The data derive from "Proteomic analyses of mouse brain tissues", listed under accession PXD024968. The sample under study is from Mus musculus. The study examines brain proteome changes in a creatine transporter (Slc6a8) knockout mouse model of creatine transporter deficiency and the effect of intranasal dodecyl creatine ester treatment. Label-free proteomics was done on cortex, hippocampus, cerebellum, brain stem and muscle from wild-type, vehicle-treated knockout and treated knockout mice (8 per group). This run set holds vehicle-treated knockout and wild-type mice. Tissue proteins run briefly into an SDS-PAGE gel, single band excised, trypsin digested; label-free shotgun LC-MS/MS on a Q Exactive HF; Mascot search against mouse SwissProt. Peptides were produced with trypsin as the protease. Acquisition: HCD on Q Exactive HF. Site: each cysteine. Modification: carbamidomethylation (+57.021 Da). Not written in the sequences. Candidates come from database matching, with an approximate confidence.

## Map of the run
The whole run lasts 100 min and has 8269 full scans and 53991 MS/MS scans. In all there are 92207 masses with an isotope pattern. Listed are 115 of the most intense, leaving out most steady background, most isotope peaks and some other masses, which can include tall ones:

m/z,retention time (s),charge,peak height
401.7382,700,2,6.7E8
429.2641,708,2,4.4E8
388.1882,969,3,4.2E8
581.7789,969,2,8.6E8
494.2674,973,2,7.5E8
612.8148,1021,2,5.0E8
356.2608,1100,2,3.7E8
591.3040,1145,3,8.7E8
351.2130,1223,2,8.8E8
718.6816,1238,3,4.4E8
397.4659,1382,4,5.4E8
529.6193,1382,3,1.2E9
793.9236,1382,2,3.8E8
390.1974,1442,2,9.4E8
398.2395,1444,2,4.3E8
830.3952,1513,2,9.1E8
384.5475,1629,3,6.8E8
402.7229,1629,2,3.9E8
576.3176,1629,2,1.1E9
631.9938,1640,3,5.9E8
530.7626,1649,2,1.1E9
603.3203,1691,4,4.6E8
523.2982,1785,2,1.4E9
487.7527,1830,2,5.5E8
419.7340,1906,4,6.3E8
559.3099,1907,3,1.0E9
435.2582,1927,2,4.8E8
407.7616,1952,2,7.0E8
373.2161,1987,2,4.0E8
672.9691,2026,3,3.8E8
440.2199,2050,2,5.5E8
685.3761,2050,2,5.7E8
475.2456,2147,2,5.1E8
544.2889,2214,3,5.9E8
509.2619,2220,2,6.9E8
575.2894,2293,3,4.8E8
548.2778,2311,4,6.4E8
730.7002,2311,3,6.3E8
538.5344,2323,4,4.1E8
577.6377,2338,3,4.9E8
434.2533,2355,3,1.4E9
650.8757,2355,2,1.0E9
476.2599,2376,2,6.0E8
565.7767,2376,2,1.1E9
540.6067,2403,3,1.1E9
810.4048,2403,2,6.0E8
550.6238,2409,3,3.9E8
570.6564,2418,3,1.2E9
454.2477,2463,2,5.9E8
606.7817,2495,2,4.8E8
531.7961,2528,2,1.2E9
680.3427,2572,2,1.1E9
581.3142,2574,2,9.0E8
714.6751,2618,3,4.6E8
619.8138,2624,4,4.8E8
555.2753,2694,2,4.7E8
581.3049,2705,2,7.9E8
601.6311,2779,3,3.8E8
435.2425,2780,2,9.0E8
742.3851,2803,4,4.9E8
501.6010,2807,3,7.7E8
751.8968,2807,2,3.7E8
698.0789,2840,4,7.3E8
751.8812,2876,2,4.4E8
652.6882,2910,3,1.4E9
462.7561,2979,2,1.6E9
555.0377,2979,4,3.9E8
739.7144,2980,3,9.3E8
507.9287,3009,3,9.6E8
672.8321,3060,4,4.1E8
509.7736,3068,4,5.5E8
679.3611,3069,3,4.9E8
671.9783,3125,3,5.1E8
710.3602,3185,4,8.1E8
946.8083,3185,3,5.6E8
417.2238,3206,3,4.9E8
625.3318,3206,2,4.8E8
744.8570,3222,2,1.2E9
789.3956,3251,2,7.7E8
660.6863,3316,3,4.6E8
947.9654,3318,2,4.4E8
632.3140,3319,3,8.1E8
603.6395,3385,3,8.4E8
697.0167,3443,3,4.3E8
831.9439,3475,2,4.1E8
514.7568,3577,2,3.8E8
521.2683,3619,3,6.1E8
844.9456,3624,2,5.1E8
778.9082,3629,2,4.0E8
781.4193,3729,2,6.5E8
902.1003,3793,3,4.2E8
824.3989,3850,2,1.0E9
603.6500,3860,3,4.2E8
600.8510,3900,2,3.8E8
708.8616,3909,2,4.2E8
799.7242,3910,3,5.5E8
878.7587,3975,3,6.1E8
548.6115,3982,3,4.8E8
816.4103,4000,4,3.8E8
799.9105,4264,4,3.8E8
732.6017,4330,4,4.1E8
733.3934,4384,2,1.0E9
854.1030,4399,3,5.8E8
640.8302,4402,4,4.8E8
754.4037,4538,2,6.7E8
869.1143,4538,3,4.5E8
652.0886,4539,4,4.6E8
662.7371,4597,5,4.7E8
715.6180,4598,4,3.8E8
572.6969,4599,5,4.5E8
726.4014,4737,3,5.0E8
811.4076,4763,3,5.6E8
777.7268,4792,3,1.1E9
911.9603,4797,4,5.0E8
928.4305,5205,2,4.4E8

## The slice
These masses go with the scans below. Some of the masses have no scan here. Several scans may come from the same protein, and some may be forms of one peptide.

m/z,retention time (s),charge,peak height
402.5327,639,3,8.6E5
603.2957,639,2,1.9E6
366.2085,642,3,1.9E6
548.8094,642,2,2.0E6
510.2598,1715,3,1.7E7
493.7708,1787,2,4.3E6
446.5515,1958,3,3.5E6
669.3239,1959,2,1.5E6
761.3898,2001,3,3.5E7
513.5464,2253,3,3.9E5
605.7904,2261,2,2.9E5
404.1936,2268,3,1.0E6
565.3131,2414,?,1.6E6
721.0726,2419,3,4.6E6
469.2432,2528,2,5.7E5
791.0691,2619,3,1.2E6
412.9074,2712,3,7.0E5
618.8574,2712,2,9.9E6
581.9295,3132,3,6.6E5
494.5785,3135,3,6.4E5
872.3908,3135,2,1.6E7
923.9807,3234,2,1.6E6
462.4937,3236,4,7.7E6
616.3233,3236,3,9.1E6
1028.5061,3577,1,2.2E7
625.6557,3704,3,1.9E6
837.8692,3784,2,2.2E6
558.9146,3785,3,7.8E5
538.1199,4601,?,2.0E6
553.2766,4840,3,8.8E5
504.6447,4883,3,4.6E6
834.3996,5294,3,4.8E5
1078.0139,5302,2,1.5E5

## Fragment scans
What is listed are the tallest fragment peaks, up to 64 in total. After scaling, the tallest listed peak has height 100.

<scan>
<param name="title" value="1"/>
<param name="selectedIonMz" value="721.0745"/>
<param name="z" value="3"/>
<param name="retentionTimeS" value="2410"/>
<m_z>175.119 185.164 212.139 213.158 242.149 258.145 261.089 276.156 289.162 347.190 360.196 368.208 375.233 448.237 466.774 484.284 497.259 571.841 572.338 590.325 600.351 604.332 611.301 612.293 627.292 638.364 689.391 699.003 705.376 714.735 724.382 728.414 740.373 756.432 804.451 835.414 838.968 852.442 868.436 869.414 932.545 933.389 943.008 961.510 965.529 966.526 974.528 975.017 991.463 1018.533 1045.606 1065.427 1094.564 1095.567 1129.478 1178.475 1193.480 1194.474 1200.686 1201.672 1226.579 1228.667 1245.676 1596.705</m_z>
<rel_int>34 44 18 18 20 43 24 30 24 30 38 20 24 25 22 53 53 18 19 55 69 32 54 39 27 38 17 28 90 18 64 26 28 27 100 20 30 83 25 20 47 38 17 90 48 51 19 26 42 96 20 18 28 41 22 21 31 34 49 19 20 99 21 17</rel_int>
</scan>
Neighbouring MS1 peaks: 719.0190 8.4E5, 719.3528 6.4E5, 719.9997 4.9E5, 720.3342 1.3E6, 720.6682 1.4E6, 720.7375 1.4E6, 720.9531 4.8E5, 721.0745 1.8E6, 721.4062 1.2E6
First choice: none found
Part of the spectrum fits: VLDRPGPPEGPLKVTGVTAEK (3+, m/z 720.74): b2 213.158, y2 276.156, y3 347.190, y4 448.237, b4 484.284, y6 604.332, b6 638.364, y7 705.376, y8 804.451, y9 932.545, b9 961.510, b10 1018.533, b12 1228.667

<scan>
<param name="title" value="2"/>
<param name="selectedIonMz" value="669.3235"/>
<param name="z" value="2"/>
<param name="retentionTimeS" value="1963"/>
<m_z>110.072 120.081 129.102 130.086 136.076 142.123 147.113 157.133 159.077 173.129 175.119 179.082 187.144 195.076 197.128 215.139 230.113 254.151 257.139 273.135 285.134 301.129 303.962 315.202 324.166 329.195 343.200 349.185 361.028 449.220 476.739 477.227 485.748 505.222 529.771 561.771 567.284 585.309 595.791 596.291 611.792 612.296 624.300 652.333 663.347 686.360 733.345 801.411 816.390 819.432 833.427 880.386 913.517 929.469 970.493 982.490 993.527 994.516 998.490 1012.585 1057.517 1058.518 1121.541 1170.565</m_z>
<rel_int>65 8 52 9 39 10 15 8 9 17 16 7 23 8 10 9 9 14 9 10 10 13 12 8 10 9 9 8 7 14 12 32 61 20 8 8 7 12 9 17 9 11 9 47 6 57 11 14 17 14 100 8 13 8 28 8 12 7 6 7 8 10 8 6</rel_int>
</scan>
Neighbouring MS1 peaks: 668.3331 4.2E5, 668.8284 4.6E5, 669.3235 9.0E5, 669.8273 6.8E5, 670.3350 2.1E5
First choice: FGYHFTQQGPR (firm, 99%)
Peak labels:
  110.072 Imm-H
  120.081 Imm-F
  136.076 Imm-Y
  175.119 y1
  230.113 internal-TQ
  257.139 internal-HF-CO
  273.135 internal-YH-CO
  285.134 internal-HF
  301.129 internal-YH
  329.195 y3
  476.739 y8-H2O^2+
  477.227 a4
  485.748 y8^2+
  505.222 b4
  567.284 y9^2+
  585.309 y5
  595.791 y10^2+
  686.360 y6
  833.427 y7
  970.493 y8

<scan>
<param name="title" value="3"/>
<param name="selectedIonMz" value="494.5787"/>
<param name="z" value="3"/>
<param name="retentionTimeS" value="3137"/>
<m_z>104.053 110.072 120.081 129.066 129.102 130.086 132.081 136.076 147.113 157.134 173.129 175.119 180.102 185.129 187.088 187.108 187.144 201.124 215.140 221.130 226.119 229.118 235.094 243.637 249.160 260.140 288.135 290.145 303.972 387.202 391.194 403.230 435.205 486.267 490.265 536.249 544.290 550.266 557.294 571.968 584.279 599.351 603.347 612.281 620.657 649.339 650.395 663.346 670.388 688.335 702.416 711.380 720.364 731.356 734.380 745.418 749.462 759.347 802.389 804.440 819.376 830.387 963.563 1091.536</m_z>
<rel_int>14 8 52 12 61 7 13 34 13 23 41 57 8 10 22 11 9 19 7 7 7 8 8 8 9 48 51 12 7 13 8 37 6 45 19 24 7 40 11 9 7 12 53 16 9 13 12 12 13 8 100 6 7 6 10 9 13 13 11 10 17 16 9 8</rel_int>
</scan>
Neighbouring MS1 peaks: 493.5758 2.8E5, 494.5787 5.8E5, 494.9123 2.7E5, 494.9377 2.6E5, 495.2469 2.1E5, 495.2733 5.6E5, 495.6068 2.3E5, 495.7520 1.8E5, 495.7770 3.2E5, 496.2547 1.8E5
First choice: MMKDLEALM(+15.99)LDR (firm, 99%)
Peak labels:
  104.053 Imm-M
  175.119 y1
  187.088 b3-H2O^2+
  235.094 a2
  290.145 y2
  403.230 y3
  486.267 y4-CH4SO
  550.266 y4
  599.351 y5-CH4SO
  663.346 y5
  670.388 y6-CH4SO
  734.380 y6
  819.376 b7
  1091.536 y9
Probably co-isolated: REYYFAITMER (3+, m/z 493.58): y4 536.249, b4 612.281, b5 759.347, b6 830.387

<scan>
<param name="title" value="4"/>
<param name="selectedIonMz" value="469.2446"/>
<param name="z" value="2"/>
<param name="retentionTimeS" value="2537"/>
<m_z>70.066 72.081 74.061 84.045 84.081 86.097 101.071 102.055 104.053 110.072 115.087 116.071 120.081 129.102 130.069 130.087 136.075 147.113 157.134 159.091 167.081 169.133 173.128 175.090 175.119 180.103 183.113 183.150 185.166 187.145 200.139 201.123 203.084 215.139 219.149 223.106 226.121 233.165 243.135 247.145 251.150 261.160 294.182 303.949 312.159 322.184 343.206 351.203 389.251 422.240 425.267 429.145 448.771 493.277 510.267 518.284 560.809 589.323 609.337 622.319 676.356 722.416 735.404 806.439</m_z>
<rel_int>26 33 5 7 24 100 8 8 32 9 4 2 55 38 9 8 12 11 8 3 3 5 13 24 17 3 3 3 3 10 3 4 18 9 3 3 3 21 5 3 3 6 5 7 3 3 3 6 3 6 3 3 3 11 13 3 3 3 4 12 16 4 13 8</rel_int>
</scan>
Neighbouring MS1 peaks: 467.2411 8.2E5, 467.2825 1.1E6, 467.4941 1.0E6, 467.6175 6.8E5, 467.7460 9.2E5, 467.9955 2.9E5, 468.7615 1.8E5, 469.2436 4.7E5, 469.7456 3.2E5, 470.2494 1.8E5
First choice: MAIEAAGFK (firm, 99%)
Peak labels:
  84.045 Imm-E-H2O
  84.081 Imm-K-NH3
  86.097 Imm-L/I
  102.055 Imm-E
  104.053 Imm-M
  120.081 Imm-F
  129.102 y1-H2O
  130.087 y1-NH3
  147.113 y1
  175.090 a2
  203.084 b2
  215.139 internal-IE-CO
  243.135 internal-IE
  247.145 y5^2+
  294.182 y2
  351.203 y3
  422.240 y4
  493.277 y5
  622.319 y6
  735.404 y7
  806.439 y8

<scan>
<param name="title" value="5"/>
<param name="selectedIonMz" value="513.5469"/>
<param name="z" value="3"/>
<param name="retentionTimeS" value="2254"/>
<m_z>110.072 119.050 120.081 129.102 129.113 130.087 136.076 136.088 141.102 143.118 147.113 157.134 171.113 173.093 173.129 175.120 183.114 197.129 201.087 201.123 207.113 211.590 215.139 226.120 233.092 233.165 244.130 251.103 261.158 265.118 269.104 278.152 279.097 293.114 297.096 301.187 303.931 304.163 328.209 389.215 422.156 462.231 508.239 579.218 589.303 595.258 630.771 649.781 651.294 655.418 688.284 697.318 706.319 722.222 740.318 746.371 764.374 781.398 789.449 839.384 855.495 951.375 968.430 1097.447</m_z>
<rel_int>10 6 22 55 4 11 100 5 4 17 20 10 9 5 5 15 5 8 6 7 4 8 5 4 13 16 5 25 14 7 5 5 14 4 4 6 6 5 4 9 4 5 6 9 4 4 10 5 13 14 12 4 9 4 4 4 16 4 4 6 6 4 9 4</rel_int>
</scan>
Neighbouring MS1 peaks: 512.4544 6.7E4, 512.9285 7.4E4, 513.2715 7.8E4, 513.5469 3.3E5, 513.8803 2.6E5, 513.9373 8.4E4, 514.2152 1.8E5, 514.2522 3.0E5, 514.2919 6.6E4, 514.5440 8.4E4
First choice: YDYEEVEAEGANK with a sodium ion in place of a proton (+21.982 Da) (unlocalised) (good, 90%)
Peak labels:
  129.102 y1-H2O
  130.087 y1-NH3
  136.076 Imm-Y
  147.113 y1
  244.130 y2-NH3
  251.103 a2
  261.158 y2
  279.097 b2
  389.215 y4
  422.156 internal-YEE
  630.771 y11^2+
  688.284 y12^2+
  740.318 y7
  839.384 y8
  968.430 y9

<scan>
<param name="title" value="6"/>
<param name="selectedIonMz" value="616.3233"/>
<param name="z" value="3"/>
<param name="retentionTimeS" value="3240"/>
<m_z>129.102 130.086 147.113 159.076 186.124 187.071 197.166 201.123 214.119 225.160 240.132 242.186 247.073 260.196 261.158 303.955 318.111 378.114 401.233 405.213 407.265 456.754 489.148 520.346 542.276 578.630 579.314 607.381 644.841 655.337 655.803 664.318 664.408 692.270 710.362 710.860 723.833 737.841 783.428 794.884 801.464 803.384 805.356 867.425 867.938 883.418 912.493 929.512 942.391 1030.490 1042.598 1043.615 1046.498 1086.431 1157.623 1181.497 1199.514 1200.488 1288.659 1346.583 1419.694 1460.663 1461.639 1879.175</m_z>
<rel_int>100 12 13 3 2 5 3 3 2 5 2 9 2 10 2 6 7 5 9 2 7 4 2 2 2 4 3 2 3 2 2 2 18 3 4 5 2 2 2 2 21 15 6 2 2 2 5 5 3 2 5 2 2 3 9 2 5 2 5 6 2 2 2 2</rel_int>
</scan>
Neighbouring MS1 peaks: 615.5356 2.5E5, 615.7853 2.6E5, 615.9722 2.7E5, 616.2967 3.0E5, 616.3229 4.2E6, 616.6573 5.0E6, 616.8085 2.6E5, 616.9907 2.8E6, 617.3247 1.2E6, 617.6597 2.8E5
First choice: LKGEMMDLQHGSLFLK (firm, 99%)
Peak labels:
  129.102 y1-H2O
  130.086 y1-NH3
  147.113 y1
  159.076 internal-GE-CO
  186.124 internal-KG
  187.071 internal-GE
  201.123 internal-SL
  225.160 b2-NH3
  242.186 b2
  247.073 internal-MD
  260.196 y2
  261.158 internal-LF
  318.111 internal-GEM
  378.114 internal-MMD
  401.233 y7^2+
  405.213 internal-GSLF
  407.265 y3
  456.754 y8-NH3^2+
  520.346 y4
  578.630 y15^3+
  579.314 y10^2+
  607.381 y5
  644.841 y11^2+
  655.803 b12-NH3^2+
  664.318 b12^2+
  664.408 y6
  710.362 y12^2+
  710.860 y12^2+ isotope
  794.884 y14-NH3^2+
  801.464 y7
  803.384 y14^2+
  805.356 b7
  867.425 y15^2+
  912.493 y8-NH3
  929.512 y8
  1042.598 y9
  1046.498 b9
  1157.623 y10
  1288.659 y11
  1419.694 y12

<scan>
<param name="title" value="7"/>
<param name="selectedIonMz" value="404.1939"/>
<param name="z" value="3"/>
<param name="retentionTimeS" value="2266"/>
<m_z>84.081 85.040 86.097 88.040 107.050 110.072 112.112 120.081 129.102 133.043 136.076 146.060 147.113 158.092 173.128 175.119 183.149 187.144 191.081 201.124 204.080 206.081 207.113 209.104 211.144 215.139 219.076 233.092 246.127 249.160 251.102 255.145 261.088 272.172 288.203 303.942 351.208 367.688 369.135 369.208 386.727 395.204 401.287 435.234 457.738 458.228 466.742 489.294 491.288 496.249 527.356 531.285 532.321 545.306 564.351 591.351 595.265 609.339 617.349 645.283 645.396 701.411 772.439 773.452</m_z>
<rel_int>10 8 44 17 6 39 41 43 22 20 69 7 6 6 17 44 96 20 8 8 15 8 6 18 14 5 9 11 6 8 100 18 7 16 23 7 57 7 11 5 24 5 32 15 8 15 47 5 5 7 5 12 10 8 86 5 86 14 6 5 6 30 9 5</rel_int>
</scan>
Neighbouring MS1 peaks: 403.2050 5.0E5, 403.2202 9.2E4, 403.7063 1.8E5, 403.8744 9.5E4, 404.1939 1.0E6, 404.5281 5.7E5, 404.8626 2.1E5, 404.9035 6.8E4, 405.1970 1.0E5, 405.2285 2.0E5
First choice: DYCAHYLIR (firm, 99%)
Peak labels:
  86.097 Imm-L/I
  88.040 a1
  110.072 Imm-H
  133.043 Imm-C(cam)
  136.076 Imm-Y
  158.092 y1-NH3
  175.119 y1
  209.104 internal-AH
  251.102 a2
  261.088 b2-H2O
  288.203 y2
  351.208 y5^2+
  369.135 internal-CAH
  386.727 y6^2+
  401.287 y3
  458.228 y7-NH3^2+
  466.742 y7^2+
  564.351 y4
  701.411 y5

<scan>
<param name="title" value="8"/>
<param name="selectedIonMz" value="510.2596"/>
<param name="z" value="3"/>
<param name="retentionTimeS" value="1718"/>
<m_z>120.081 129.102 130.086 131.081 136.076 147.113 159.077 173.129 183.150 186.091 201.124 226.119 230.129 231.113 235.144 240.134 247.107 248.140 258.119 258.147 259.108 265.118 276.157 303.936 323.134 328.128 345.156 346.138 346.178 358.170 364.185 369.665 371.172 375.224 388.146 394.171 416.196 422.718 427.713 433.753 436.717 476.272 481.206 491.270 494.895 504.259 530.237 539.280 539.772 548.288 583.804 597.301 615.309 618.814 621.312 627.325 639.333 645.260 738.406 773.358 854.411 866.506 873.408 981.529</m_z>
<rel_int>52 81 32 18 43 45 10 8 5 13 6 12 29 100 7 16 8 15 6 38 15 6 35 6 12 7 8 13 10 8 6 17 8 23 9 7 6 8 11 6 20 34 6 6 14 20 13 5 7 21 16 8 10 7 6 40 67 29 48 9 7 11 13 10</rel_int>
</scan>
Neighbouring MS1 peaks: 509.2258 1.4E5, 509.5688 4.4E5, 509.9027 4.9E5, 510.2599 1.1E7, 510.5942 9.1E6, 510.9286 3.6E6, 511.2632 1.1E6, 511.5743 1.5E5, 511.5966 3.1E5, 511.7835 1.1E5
First choice: QFSANDKVYTVEK (firm, 99%)
Peak labels:
  120.081 Imm-F
  129.102 y1-H2O
  130.086 y1-NH3
  131.081 internal-SA-CO
  136.076 Imm-Y
  147.113 y1
  159.077 internal-SA
  173.129 internal-TV-CO
  201.124 internal-TV
  230.129 y4-NH3^2+
  247.107 internal-YT-H2O
  248.140 a2
  258.147 y2-H2O
  259.108 b2-NH3
  265.118 internal-YT
  276.157 y2
  345.156 b3-H2O
  346.138 b3-NH3
  346.178 internal-VYT-H2O
  358.170 internal-NDK
  364.185 internal-VYT
  375.224 y3
  388.146 internal-SAND
  416.196 b4-H2O
  433.753 y7^2+
  436.717 b8-H2O^2+
  476.272 y4
  491.270 y8^2+
  504.259 precursor-H2O^3+
  530.237 b5-H2O
  539.280 y9-H2O^2+
  539.772 y9-NH3^2+
  548.288 y9^2+
  583.804 y10^2+
  618.814 y11-NH3^2+
  627.325 y11^2+
  639.333 y5
  645.260 b6-H2O
  738.406 y6
  773.358 b7-H2O
  866.506 y7
  873.408 b8-NH3
  981.529 y8

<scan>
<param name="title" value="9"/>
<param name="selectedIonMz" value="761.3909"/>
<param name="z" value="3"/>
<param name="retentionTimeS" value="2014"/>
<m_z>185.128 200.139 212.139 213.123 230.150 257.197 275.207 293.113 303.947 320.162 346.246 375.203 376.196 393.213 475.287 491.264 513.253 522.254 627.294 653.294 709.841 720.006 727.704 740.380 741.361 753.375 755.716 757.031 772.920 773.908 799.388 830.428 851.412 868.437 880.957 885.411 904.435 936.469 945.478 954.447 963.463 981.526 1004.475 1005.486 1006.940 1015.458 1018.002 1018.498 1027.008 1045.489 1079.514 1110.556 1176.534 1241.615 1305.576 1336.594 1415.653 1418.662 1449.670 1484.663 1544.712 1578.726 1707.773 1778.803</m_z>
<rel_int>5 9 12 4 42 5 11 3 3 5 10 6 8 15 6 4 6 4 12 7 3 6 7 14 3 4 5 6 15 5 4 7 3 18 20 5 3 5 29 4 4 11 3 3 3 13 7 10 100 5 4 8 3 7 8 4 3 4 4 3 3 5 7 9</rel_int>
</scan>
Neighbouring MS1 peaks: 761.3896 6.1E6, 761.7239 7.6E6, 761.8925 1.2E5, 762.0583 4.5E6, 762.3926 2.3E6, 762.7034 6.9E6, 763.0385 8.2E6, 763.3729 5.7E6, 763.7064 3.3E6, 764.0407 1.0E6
First choice: unknown

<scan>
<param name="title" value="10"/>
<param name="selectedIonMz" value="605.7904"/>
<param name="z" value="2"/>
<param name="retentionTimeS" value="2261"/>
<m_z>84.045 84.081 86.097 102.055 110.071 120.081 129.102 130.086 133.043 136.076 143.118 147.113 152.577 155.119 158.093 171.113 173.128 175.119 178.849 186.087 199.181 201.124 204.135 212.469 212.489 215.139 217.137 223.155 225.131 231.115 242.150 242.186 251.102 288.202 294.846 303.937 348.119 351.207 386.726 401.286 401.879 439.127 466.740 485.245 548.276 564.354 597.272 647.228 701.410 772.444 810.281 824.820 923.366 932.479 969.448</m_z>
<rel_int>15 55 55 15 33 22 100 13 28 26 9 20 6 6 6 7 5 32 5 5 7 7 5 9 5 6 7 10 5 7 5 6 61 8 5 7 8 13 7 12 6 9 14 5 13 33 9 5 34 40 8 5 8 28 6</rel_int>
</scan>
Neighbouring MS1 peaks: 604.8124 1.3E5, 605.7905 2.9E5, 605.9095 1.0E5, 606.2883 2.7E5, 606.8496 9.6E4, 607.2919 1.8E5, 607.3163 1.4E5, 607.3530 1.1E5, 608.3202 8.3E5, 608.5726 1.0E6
The same neutral mass as scan 7, in a different charge state and at about the same time. The peaks in common include that scan's y1, y2, y3, y4, y5, y5^2+, y6^2+ and y7^2+.
First choice: DYCAHYLIR (firm, 99%)
Peak labels:
  86.097 Imm-L/I
  110.071 Imm-H
  133.043 Imm-C(cam)
  136.076 Imm-Y
  158.093 y1-NH3
  175.119 y1
  251.102 a2
  288.202 y2
  351.207 y5^2+
  386.726 y6^2+
  401.286 y3
  439.127 b3
  466.740 y7^2+
  548.276 y8^2+
  564.354 y4
  597.272 precursor-NH3^2+
  647.228 b5
  701.410 y5
  772.444 y6
  810.281 b6
  923.366 b7
  932.479 y7

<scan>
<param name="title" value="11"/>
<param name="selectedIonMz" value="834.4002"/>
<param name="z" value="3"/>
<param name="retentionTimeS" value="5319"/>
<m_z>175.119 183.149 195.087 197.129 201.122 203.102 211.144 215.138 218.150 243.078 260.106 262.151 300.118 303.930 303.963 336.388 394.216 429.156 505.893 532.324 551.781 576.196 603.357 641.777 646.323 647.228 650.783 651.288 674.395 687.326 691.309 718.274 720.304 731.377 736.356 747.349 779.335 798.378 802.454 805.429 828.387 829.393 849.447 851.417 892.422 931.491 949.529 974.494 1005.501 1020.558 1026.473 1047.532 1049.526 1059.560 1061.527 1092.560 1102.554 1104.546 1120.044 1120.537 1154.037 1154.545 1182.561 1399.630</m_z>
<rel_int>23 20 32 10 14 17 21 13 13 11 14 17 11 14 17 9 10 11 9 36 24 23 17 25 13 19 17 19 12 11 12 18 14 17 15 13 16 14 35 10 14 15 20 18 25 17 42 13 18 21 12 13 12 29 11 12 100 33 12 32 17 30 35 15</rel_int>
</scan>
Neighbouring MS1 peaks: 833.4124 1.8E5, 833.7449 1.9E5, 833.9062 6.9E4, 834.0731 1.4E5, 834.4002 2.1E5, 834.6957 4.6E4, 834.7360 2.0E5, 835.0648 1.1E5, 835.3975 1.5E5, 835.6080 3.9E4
First choice: HGWEELVYYTVPLIQEMESR plus a sodium ion in place of a proton (+21.982 Da), site not determined (good, 90%)
Peak labels:
  175.119 y1
  195.087 b2
  262.151 y2
  551.781 y9^2+
  641.777 b10-H2O^2+
  650.783 b10^2+
  651.288 b10^2+ isotope
  691.309 b11-H2O^2+
  779.335 y6
  828.387 precursor-H2O^3+
  892.422 y7
  1005.501 y8
  1102.554 y9
  1182.561 y19^2+
  1399.630 b11

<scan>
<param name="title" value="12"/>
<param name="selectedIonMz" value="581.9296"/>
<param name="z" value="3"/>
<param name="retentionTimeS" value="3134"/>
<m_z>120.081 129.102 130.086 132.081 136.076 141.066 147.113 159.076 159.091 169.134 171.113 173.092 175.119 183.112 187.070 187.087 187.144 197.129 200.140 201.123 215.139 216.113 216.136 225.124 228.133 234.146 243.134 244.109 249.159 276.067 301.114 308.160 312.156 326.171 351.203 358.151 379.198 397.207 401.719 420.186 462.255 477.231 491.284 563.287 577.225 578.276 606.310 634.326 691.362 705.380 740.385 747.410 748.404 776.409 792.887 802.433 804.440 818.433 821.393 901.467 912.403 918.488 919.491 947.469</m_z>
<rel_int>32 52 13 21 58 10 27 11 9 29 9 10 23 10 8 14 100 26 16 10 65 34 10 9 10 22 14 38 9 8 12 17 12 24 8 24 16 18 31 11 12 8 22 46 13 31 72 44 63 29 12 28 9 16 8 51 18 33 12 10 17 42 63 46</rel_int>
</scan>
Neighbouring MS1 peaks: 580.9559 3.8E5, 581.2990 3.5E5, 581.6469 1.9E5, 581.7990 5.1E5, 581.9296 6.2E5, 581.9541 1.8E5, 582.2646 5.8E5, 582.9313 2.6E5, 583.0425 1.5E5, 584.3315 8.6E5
First choice: ADNFEYSDPVDGSISK (firm, 99%)
Peak labels:
  120.081 Imm-F
  129.102 y1-H2O
  130.086 y1-NH3
  136.076 Imm-Y
  147.113 y1
  159.076 a2
  187.070 b2
  216.136 y2-H2O
  234.146 y2
  301.114 b3
  312.156 internal-DPV
  401.719 y8^2+
  491.284 y5
  577.225 b5
  606.310 y6
  705.380 y7
  802.433 y8
Probably co-isolated: GWNILTNSEK (2+, m/z 581.30): b2 244.109, b3 358.151, y4 477.231, y5 578.276, y6 691.362, y8 918.488

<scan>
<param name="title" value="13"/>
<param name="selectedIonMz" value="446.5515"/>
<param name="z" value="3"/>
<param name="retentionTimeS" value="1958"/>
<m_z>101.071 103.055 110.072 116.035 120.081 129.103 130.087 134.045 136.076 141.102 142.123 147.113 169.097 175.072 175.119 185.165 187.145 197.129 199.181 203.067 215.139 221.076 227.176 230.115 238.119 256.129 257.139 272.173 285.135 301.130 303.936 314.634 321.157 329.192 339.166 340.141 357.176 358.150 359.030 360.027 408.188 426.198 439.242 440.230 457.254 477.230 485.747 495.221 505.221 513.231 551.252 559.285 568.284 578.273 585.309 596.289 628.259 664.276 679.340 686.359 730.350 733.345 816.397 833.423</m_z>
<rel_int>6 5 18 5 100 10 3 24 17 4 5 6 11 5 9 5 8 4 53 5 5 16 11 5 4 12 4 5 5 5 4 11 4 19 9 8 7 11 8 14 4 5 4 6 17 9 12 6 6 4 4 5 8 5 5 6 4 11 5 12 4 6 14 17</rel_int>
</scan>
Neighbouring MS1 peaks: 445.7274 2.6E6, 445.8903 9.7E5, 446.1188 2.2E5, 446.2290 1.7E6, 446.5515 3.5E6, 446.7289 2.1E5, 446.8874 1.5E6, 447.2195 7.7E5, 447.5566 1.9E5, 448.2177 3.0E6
The same neutral mass as scan 2, in a different charge state and at about the same time. Shared peaks include scan 2's b4, y1, y3, y5, y6, y7 and y8^2+.
First choice: FGYHFTQQGPR (firm, 99%)
Peak labels:
  101.071 Imm-Q
  110.072 Imm-H
  120.081 Imm-F
  136.076 Imm-Y
  175.119 y1
  230.115 internal-TQ
  257.139 internal-HF-CO
  272.173 y2
  285.135 internal-HF
  301.130 internal-YH
  329.192 y3
  358.150 internal-GYH
  439.242 y4-H2O
  440.230 y4-NH3
  457.254 y4
  477.230 y8-NH3^2+
  485.747 y8^2+
  505.221 b4
  568.284 y5-NH3
  585.309 y5
  686.359 y6
  816.397 y7-NH3
  833.423 y7

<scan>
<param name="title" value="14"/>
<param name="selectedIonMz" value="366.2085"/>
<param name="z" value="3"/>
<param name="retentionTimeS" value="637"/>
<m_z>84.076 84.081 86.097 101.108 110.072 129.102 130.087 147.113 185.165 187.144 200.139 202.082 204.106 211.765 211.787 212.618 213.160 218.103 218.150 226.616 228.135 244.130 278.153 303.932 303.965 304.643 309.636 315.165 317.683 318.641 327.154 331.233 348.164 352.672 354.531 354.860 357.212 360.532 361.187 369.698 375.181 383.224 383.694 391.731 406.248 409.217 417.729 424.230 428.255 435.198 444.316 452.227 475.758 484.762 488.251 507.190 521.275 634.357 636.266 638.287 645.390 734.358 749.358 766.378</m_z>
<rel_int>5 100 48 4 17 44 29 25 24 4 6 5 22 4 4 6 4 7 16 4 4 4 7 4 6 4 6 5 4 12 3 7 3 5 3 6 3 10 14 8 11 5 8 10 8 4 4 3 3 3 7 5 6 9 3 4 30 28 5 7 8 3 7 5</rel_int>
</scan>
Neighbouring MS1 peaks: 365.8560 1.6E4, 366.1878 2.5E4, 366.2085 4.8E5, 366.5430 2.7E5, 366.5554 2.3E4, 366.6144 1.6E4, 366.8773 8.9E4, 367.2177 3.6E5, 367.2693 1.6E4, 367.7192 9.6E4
First choice: KDAHSNLLAK (firm, 99%)
Peak labels:
  84.081 Imm-K-NH3
  86.097 Imm-L/I
  101.108 a1
  110.072 Imm-H
  129.102 y1-H2O
  130.087 y1-NH3
  147.113 y1
  200.139 y2-H2O
  202.082 internal-SN
  218.103 b4-NH3^2+
  218.150 y2
  226.616 b4^2+
  228.135 internal-NL
  244.130 b2
  315.165 b3
  318.641 b6-NH3^2+
  327.154 b6^2+
  331.233 y3
  360.532 precursor-NH3^3+
  375.181 b7-NH3^2+
  383.694 b7^2+
  391.731 y7^2+
  424.230 a4
  435.198 b4-NH3
  444.316 y4
  452.227 b4
  475.758 b9^2+
  484.762 y9^2+
  636.266 b6-NH3
  645.390 y6
  749.358 b7-NH3
  766.378 b7

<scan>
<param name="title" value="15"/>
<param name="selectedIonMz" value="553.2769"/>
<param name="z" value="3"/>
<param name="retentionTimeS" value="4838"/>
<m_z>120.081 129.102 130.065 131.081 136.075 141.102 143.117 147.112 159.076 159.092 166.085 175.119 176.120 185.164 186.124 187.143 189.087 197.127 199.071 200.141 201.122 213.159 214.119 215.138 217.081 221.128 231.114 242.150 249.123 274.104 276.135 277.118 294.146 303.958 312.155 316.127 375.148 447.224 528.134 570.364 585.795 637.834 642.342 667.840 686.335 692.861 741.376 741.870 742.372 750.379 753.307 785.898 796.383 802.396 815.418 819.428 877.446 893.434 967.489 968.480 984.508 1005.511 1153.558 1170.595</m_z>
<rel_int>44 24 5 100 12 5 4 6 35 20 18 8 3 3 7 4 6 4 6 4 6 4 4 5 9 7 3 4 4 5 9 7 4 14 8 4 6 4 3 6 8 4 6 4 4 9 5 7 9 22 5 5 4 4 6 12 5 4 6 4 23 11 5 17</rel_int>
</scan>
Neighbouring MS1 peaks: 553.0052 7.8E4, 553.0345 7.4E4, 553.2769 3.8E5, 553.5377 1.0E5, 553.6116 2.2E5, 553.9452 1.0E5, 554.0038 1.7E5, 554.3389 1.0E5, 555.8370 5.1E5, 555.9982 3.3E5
First choice: SADTLWGIQKELQF and a sodium ion in place of a proton (+21.982 Da), position not fixed by the fragments (good, 90%)
Peak labels:
  120.081 Imm-F
  131.081 a2
  159.076 b2
  159.092 Imm-W
  166.085 y1
  187.143 internal-TL-CO
  189.087 internal-DT-CO
  197.127 internal-TL-H2O
  199.071 internal-DT-H2O
  215.138 internal-TL
  217.081 internal-DT
  242.150 internal-IQ
  274.104 b3
  276.135 y2-H2O
  277.118 y2-NH3
  294.146 y2
  375.148 b4
  585.795 y9^2+
  642.342 y10^2+
  686.335 y5
  692.861 y11^2+
  741.376 y12-H2O^2+
  741.870 y12-NH3^2+
  742.372 y12-NH3^2+ isotope
  750.379 y12^2+
  785.898 y13^2+
  796.383 y6-H2O
  967.489 y8-NH3
  984.508 y8
  1153.558 y9-NH3
  1170.595 y9

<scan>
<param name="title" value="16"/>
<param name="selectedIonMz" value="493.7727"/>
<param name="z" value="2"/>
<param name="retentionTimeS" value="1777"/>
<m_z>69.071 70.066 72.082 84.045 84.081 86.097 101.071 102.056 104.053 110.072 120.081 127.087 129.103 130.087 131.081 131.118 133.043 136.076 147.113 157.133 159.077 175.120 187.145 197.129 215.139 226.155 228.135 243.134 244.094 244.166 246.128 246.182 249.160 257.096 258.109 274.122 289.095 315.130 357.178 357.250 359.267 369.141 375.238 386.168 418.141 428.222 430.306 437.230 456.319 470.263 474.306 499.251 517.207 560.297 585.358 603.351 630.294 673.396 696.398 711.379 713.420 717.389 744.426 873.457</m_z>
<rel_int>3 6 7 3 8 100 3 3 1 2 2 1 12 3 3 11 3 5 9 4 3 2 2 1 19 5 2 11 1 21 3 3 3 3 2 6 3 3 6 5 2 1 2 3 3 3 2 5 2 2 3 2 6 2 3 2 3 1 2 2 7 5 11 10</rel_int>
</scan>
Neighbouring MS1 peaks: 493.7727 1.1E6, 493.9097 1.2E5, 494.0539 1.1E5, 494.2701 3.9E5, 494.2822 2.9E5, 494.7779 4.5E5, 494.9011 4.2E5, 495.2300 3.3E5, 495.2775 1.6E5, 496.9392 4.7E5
First choice: ICQEVLPK (firm, 99%)
Peak labels:
  70.066 Imm-P
  72.082 Imm-V
  84.045 Imm-E-H2O
  84.081 Imm-K-NH3
  86.097 Imm-L/I
  101.071 Imm-Q
  102.056 Imm-E
  129.103 y1-H2O
  130.087 y1-NH3
  133.043 Imm-C(cam)
  147.113 y1
  226.155 y2-H2O
  244.166 y2
  246.128 a2
  258.109 internal-QE
  274.122 b2
  289.095 internal-CQ
  357.178 internal-QEV
  357.250 y3
  418.141 internal-CQE
  428.222 y7-H2O^2+
  437.230 y7^2+
  456.319 y4
  470.263 internal-QEVL
  517.207 internal-CQEV
  585.358 y5
  630.294 b5
  696.398 y6-NH3
  713.420 y6
  873.457 y7

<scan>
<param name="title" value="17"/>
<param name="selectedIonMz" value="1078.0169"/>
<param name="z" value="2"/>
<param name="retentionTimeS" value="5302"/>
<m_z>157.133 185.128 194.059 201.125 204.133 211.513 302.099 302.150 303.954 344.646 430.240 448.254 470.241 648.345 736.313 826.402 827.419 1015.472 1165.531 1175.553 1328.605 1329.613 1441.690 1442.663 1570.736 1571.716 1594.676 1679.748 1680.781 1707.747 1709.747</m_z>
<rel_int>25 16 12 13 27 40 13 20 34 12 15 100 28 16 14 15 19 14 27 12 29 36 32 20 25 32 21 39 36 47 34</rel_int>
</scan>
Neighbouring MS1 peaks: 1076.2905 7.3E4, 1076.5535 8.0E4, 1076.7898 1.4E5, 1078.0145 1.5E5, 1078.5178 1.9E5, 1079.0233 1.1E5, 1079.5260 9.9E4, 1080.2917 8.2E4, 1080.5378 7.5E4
First choice: none found

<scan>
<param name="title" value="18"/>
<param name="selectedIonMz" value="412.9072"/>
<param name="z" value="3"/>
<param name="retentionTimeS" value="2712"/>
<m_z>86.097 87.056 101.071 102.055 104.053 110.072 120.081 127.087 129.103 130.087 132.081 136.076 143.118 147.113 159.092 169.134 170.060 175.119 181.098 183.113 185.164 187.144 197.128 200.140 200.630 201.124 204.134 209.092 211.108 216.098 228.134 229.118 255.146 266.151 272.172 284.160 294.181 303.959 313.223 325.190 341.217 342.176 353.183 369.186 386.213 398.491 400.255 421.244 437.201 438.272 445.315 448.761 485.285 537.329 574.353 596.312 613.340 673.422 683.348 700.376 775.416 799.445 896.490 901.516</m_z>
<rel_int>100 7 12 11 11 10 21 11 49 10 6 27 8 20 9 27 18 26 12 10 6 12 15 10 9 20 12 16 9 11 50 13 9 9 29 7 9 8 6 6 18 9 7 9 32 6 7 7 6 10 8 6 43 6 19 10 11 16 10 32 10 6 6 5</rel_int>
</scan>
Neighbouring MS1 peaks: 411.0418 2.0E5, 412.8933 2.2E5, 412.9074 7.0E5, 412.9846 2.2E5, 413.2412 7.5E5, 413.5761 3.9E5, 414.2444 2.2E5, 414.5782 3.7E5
First choice: LNIPVSQVNPR (firm, 99%)
Peak labels:
  86.097 Imm-L/I
  87.056 Imm-N
  101.071 Imm-Q
  169.134 internal-PV-CO
  175.119 y1
  197.128 internal-PV
  200.140 a2
  211.108 b2-NH3
  216.098 internal-SQ
  228.134 b2
  255.146 y2-NH3
  266.151 internal-PVS-H2O
  272.172 y2
  284.160 internal-PVS
  313.223 a3
  325.190 internal-NIP
  341.217 b3
  342.176 y6-NH3^2+
  369.186 y3-NH3
  386.213 y3
  421.244 b4-NH3
  438.272 b4
  485.285 y4
  537.329 b5
  596.312 y5-NH3
  613.340 y5
  683.348 y6-NH3
  700.376 y6
  799.445 y7
  896.490 y8

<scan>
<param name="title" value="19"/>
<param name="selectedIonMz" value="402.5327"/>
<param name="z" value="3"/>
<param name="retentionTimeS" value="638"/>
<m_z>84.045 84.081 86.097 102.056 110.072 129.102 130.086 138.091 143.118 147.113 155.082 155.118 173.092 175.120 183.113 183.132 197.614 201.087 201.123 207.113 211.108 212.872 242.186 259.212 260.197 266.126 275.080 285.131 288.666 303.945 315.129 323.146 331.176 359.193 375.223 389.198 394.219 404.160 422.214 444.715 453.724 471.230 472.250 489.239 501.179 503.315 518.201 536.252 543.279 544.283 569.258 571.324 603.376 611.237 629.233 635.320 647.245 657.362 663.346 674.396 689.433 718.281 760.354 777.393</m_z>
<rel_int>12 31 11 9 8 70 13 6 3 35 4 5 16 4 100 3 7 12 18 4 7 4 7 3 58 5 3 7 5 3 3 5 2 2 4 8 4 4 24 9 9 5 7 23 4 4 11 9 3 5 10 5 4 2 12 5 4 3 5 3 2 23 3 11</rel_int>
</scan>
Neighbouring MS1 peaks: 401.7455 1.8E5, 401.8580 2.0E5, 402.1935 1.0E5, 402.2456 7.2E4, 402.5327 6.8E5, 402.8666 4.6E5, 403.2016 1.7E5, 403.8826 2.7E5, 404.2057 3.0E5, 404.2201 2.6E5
First choice: EVAENCKDIK (firm, 99%)
Peak labels:
  84.045 Imm-E-H2O
  84.081 Imm-K-NH3
  86.097 Imm-L/I
  102.056 a1
  129.102 y1-H2O
  130.086 y1-NH3
  147.113 y1
  201.123 a2
  211.108 b2-H2O
  242.186 y2-H2O
  260.197 y2
  315.129 internal-AEN
  375.223 y3
  389.198 y6^2+
  404.160 internal-CKD
  444.715 y7-H2O^2+
  453.724 y7^2+
  489.239 y8^2+
  503.315 y4
  518.201 internal-NCKD
  663.346 y5
  760.354 y6-NH3
  777.393 y6

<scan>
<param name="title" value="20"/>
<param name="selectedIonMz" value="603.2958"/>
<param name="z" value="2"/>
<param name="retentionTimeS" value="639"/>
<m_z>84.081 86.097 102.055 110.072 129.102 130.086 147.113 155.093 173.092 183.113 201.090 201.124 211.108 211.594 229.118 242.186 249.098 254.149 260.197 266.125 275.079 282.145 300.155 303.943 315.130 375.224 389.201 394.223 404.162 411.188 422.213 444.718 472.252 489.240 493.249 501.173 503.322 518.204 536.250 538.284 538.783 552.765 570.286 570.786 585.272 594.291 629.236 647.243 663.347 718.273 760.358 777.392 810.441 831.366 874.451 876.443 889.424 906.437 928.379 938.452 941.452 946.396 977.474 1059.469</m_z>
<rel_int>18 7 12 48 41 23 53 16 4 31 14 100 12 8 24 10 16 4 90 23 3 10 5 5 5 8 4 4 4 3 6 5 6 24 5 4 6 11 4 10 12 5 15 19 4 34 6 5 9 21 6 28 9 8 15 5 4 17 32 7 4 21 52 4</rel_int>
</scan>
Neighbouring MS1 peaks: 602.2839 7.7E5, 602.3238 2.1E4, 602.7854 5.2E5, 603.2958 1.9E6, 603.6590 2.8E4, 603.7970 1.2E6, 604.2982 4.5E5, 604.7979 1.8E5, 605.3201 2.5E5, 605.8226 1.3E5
The same neutral mass as scan 19, at another charge and at about the same time. Recurring here: scan 19's y1, y2, y3, y4, y5, y6, y6^2+ and y8^2+.
First choice: EVAENCKDIK (firm, 99%)
Peak labels:
  84.081 Imm-K-NH3
  86.097 Imm-L/I
  102.055 a1
  129.102 y1-H2O
  130.086 y1-NH3
  147.113 y1
  201.124 a2
  211.108 b2-H2O
  229.118 b2
  242.186 y2-H2O
  260.197 y2
  275.079 internal-NC
  282.145 b3-H2O
  300.155 b3
  315.130 internal-AEN
  375.224 y3
  389.201 y6^2+
  404.162 internal-CKD
  411.188 b4-H2O
  444.718 y7-H2O^2+
  489.240 y8^2+
  503.322 y4
  518.204 internal-NCKD
  594.291 precursor-H2O^2+
  663.347 y5
  777.392 y6
  831.366 b7
  906.437 y7
  928.379 b8-H2O
  946.396 b8
  977.474 y8
  1059.469 b9

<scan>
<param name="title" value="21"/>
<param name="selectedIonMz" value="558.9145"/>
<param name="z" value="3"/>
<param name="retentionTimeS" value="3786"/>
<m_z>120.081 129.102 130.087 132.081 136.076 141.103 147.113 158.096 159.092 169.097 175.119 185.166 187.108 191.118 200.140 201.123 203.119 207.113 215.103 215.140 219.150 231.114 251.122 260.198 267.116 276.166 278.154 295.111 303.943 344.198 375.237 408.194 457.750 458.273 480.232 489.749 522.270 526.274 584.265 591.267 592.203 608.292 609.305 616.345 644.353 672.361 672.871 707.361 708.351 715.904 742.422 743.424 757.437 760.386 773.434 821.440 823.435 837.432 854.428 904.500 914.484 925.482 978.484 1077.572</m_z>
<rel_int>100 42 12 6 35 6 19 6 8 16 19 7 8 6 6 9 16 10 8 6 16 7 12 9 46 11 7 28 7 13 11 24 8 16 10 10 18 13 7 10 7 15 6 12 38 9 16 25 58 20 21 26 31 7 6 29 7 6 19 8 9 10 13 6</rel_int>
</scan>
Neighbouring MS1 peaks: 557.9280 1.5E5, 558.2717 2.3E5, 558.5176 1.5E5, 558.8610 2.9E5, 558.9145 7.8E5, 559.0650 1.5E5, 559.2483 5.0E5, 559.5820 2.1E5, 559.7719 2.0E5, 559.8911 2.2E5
First choice: SCTNESAAFVQAMMK (firm, 99%)
Peak labels:
  120.081 Imm-F
  129.102 y1-H2O
  130.087 y1-NH3
  147.113 y1
  278.154 y2
  480.232 y4
  591.267 y5-NH3
  592.203 b5
  608.292 y5
  707.361 y6
  854.428 y7
Probably co-isolated: M(+15.99)FLWM(+15.99)VTR (2+, m/z 558.27): y1 175.119, y2 276.166, b2 295.111, y3 375.237, b3 408.194, y4 522.270, y5 708.351, y6 821.440

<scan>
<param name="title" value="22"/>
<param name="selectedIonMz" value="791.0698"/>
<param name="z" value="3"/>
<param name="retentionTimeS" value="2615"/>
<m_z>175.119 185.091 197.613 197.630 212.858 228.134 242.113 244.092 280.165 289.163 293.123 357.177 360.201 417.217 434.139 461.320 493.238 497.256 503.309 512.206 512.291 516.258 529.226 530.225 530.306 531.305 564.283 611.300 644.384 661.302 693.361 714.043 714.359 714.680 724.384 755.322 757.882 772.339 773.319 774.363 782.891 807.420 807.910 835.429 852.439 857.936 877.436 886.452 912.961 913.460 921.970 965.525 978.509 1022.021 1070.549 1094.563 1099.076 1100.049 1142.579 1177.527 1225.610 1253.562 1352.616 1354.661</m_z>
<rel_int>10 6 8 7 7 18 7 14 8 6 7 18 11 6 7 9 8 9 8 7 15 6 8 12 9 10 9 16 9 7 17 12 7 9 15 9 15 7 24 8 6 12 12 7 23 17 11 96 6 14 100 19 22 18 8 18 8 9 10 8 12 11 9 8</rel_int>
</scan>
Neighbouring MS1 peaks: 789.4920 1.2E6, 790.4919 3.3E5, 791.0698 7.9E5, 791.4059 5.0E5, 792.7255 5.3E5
First choice: SSGPSLAGTVESRPQTPLSEASGR (firm, 99%)
Peak labels:
  175.119 y1
  185.091 internal-PS
  242.113 internal-SGP
  693.361 y13^2+
  714.043 y21^3+
  757.882 y14^2+
  807.420 y15^2+
  857.936 y16^2+
  877.436 y17-H2O^2+
  886.452 y17^2+
  912.961 y18-H2O^2+
  913.460 y18-NH3^2+
  921.970 y18^2+
  978.509 y19^2+
  1022.021 y20^2+
  1070.549 b22^2+
  1099.076 y22^2+
  1142.579 y11

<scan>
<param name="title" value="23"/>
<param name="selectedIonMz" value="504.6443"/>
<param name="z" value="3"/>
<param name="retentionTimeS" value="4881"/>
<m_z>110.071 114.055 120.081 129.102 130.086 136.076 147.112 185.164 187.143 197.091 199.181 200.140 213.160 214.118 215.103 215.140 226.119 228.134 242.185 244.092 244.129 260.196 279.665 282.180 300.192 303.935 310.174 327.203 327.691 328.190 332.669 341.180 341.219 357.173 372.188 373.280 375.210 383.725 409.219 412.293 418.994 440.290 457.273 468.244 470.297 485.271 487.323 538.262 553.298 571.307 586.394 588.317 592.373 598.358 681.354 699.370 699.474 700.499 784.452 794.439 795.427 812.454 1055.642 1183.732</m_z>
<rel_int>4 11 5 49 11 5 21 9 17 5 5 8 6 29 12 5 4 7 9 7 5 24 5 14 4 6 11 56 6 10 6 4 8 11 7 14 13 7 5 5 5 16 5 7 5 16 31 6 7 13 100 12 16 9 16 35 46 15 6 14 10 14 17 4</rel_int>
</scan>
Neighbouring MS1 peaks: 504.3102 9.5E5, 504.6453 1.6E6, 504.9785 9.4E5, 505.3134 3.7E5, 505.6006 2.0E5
First choice: (+42.01)-ATLKDQLIVDLLK (good, 90%)
Peak labels:
  114.055 b1
  129.102 y1-H2O
  130.086 y1-NH3
  147.112 y1
  187.143 y3^2+
  197.091 b2-H2O
  215.103 b2
  242.185 y2-H2O
  260.196 y2
  300.192 a3
  310.174 b3-H2O
  328.190 b3
  341.180 b6-H2O^2+
  372.188 internal-KDQ
  373.280 y3
  470.297 y4-H2O
  485.271 internal-LKDQ
  553.298 b5-H2O
  571.307 b5
  681.354 b6-H2O
  699.370 b6
  784.452 a7
  794.439 b7-H2O
  795.427 b7-NH3
  812.454 b7

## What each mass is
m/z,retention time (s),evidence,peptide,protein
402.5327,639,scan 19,EVAENCKDIK,Idh3a
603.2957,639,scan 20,EVAENCKDIK,Idh3a
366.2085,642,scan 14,KDAHSNLLAK,Nipsnap2
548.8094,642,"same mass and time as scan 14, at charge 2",KDAHSNLLAK,Nipsnap2
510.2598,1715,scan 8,QFSANDKVYTVEK,Pgm1
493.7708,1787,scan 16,ICQEVLPK,Nipsnap2
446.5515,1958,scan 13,FGYHFTQQGPR,Tmod4 (or a close relative)
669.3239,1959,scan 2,FGYHFTQQGPR,Tmod4 (or a close relative)
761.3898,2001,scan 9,unknown,-
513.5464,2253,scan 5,"YDYEEVEAEGANK, carrying a sodium ion in place of a proton (+21.982 Da) at an undetermined site",Pgm1
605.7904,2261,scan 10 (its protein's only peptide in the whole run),DYCAHYLIR,Ndufb7 (rests on one peptide)
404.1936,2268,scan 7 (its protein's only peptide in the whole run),DYCAHYLIR,Ndufb7 (rests on one peptide)
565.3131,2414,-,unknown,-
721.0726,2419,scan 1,unknown,-
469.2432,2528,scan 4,MAIEAAGFK,Capn1
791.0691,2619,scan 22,SSGPSLAGTVESRPQTPLSEASGR,Speg
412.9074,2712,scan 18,LNIPVSQVNPR,Atp1a2 (or a close relative)
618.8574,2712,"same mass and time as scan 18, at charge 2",LNIPVSQVNPR,Atp1a2 (or a close relative)
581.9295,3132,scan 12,ADNFEYSDPVDGSISK,Pgm1
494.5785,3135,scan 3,MMKDLEALM(+15.99)LDR,Pgm1
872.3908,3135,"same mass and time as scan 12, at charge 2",ADNFEYSDPVDGSISK,Pgm1
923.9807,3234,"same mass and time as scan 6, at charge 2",LKGEMMDLQHGSLFLK,Ldha
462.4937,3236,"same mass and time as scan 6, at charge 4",LKGEMMDLQHGSLFLK,Ldha
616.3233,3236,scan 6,LKGEMMDLQHGSLFLK,Ldha
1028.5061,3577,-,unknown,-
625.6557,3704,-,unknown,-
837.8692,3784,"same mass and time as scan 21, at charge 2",SCTNESAAFVQAMMK,Cpt1b
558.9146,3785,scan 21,SCTNESAAFVQAMMK,Cpt1b
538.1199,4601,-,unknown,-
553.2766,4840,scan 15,"SADTLWGIQKELQF plus a sodium ion in place of a proton (+21.982 Da), site not determined",Ldha
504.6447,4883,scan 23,(+42.01)-ATLKDQLIVDLLK,Ldha (or a close relative)
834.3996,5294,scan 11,HGWEELVYYTVPLIQEMESR with a sodium ion in place of a proton (+21.982 Da); the site is not settled,Nipsnap2
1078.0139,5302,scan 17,unknown,-

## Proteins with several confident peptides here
- Scans 3, 5, 8 and 12: 4 peptides of Phosphoglucomutase-1 (Pgm1, Q9D0F9). These scans cover residues 428-452 and 458-486 of its 562 residues.
- Scans 6, 15 and 23: 3 peptides of L-lactate dehydrogenase A chain (Ldha, P06151). These scans cover residues 2-14, 58-73 and 319-332 of its 332 residues. 1 of the peptides could also come from a close relative.
- Scans 11, 14 and 16: 3 peptides of Protein NipSnap homolog 2 (Nipsnap2, O55126). These scans cover residues 53-62, 87-94 and 251-270 of its 281 residues.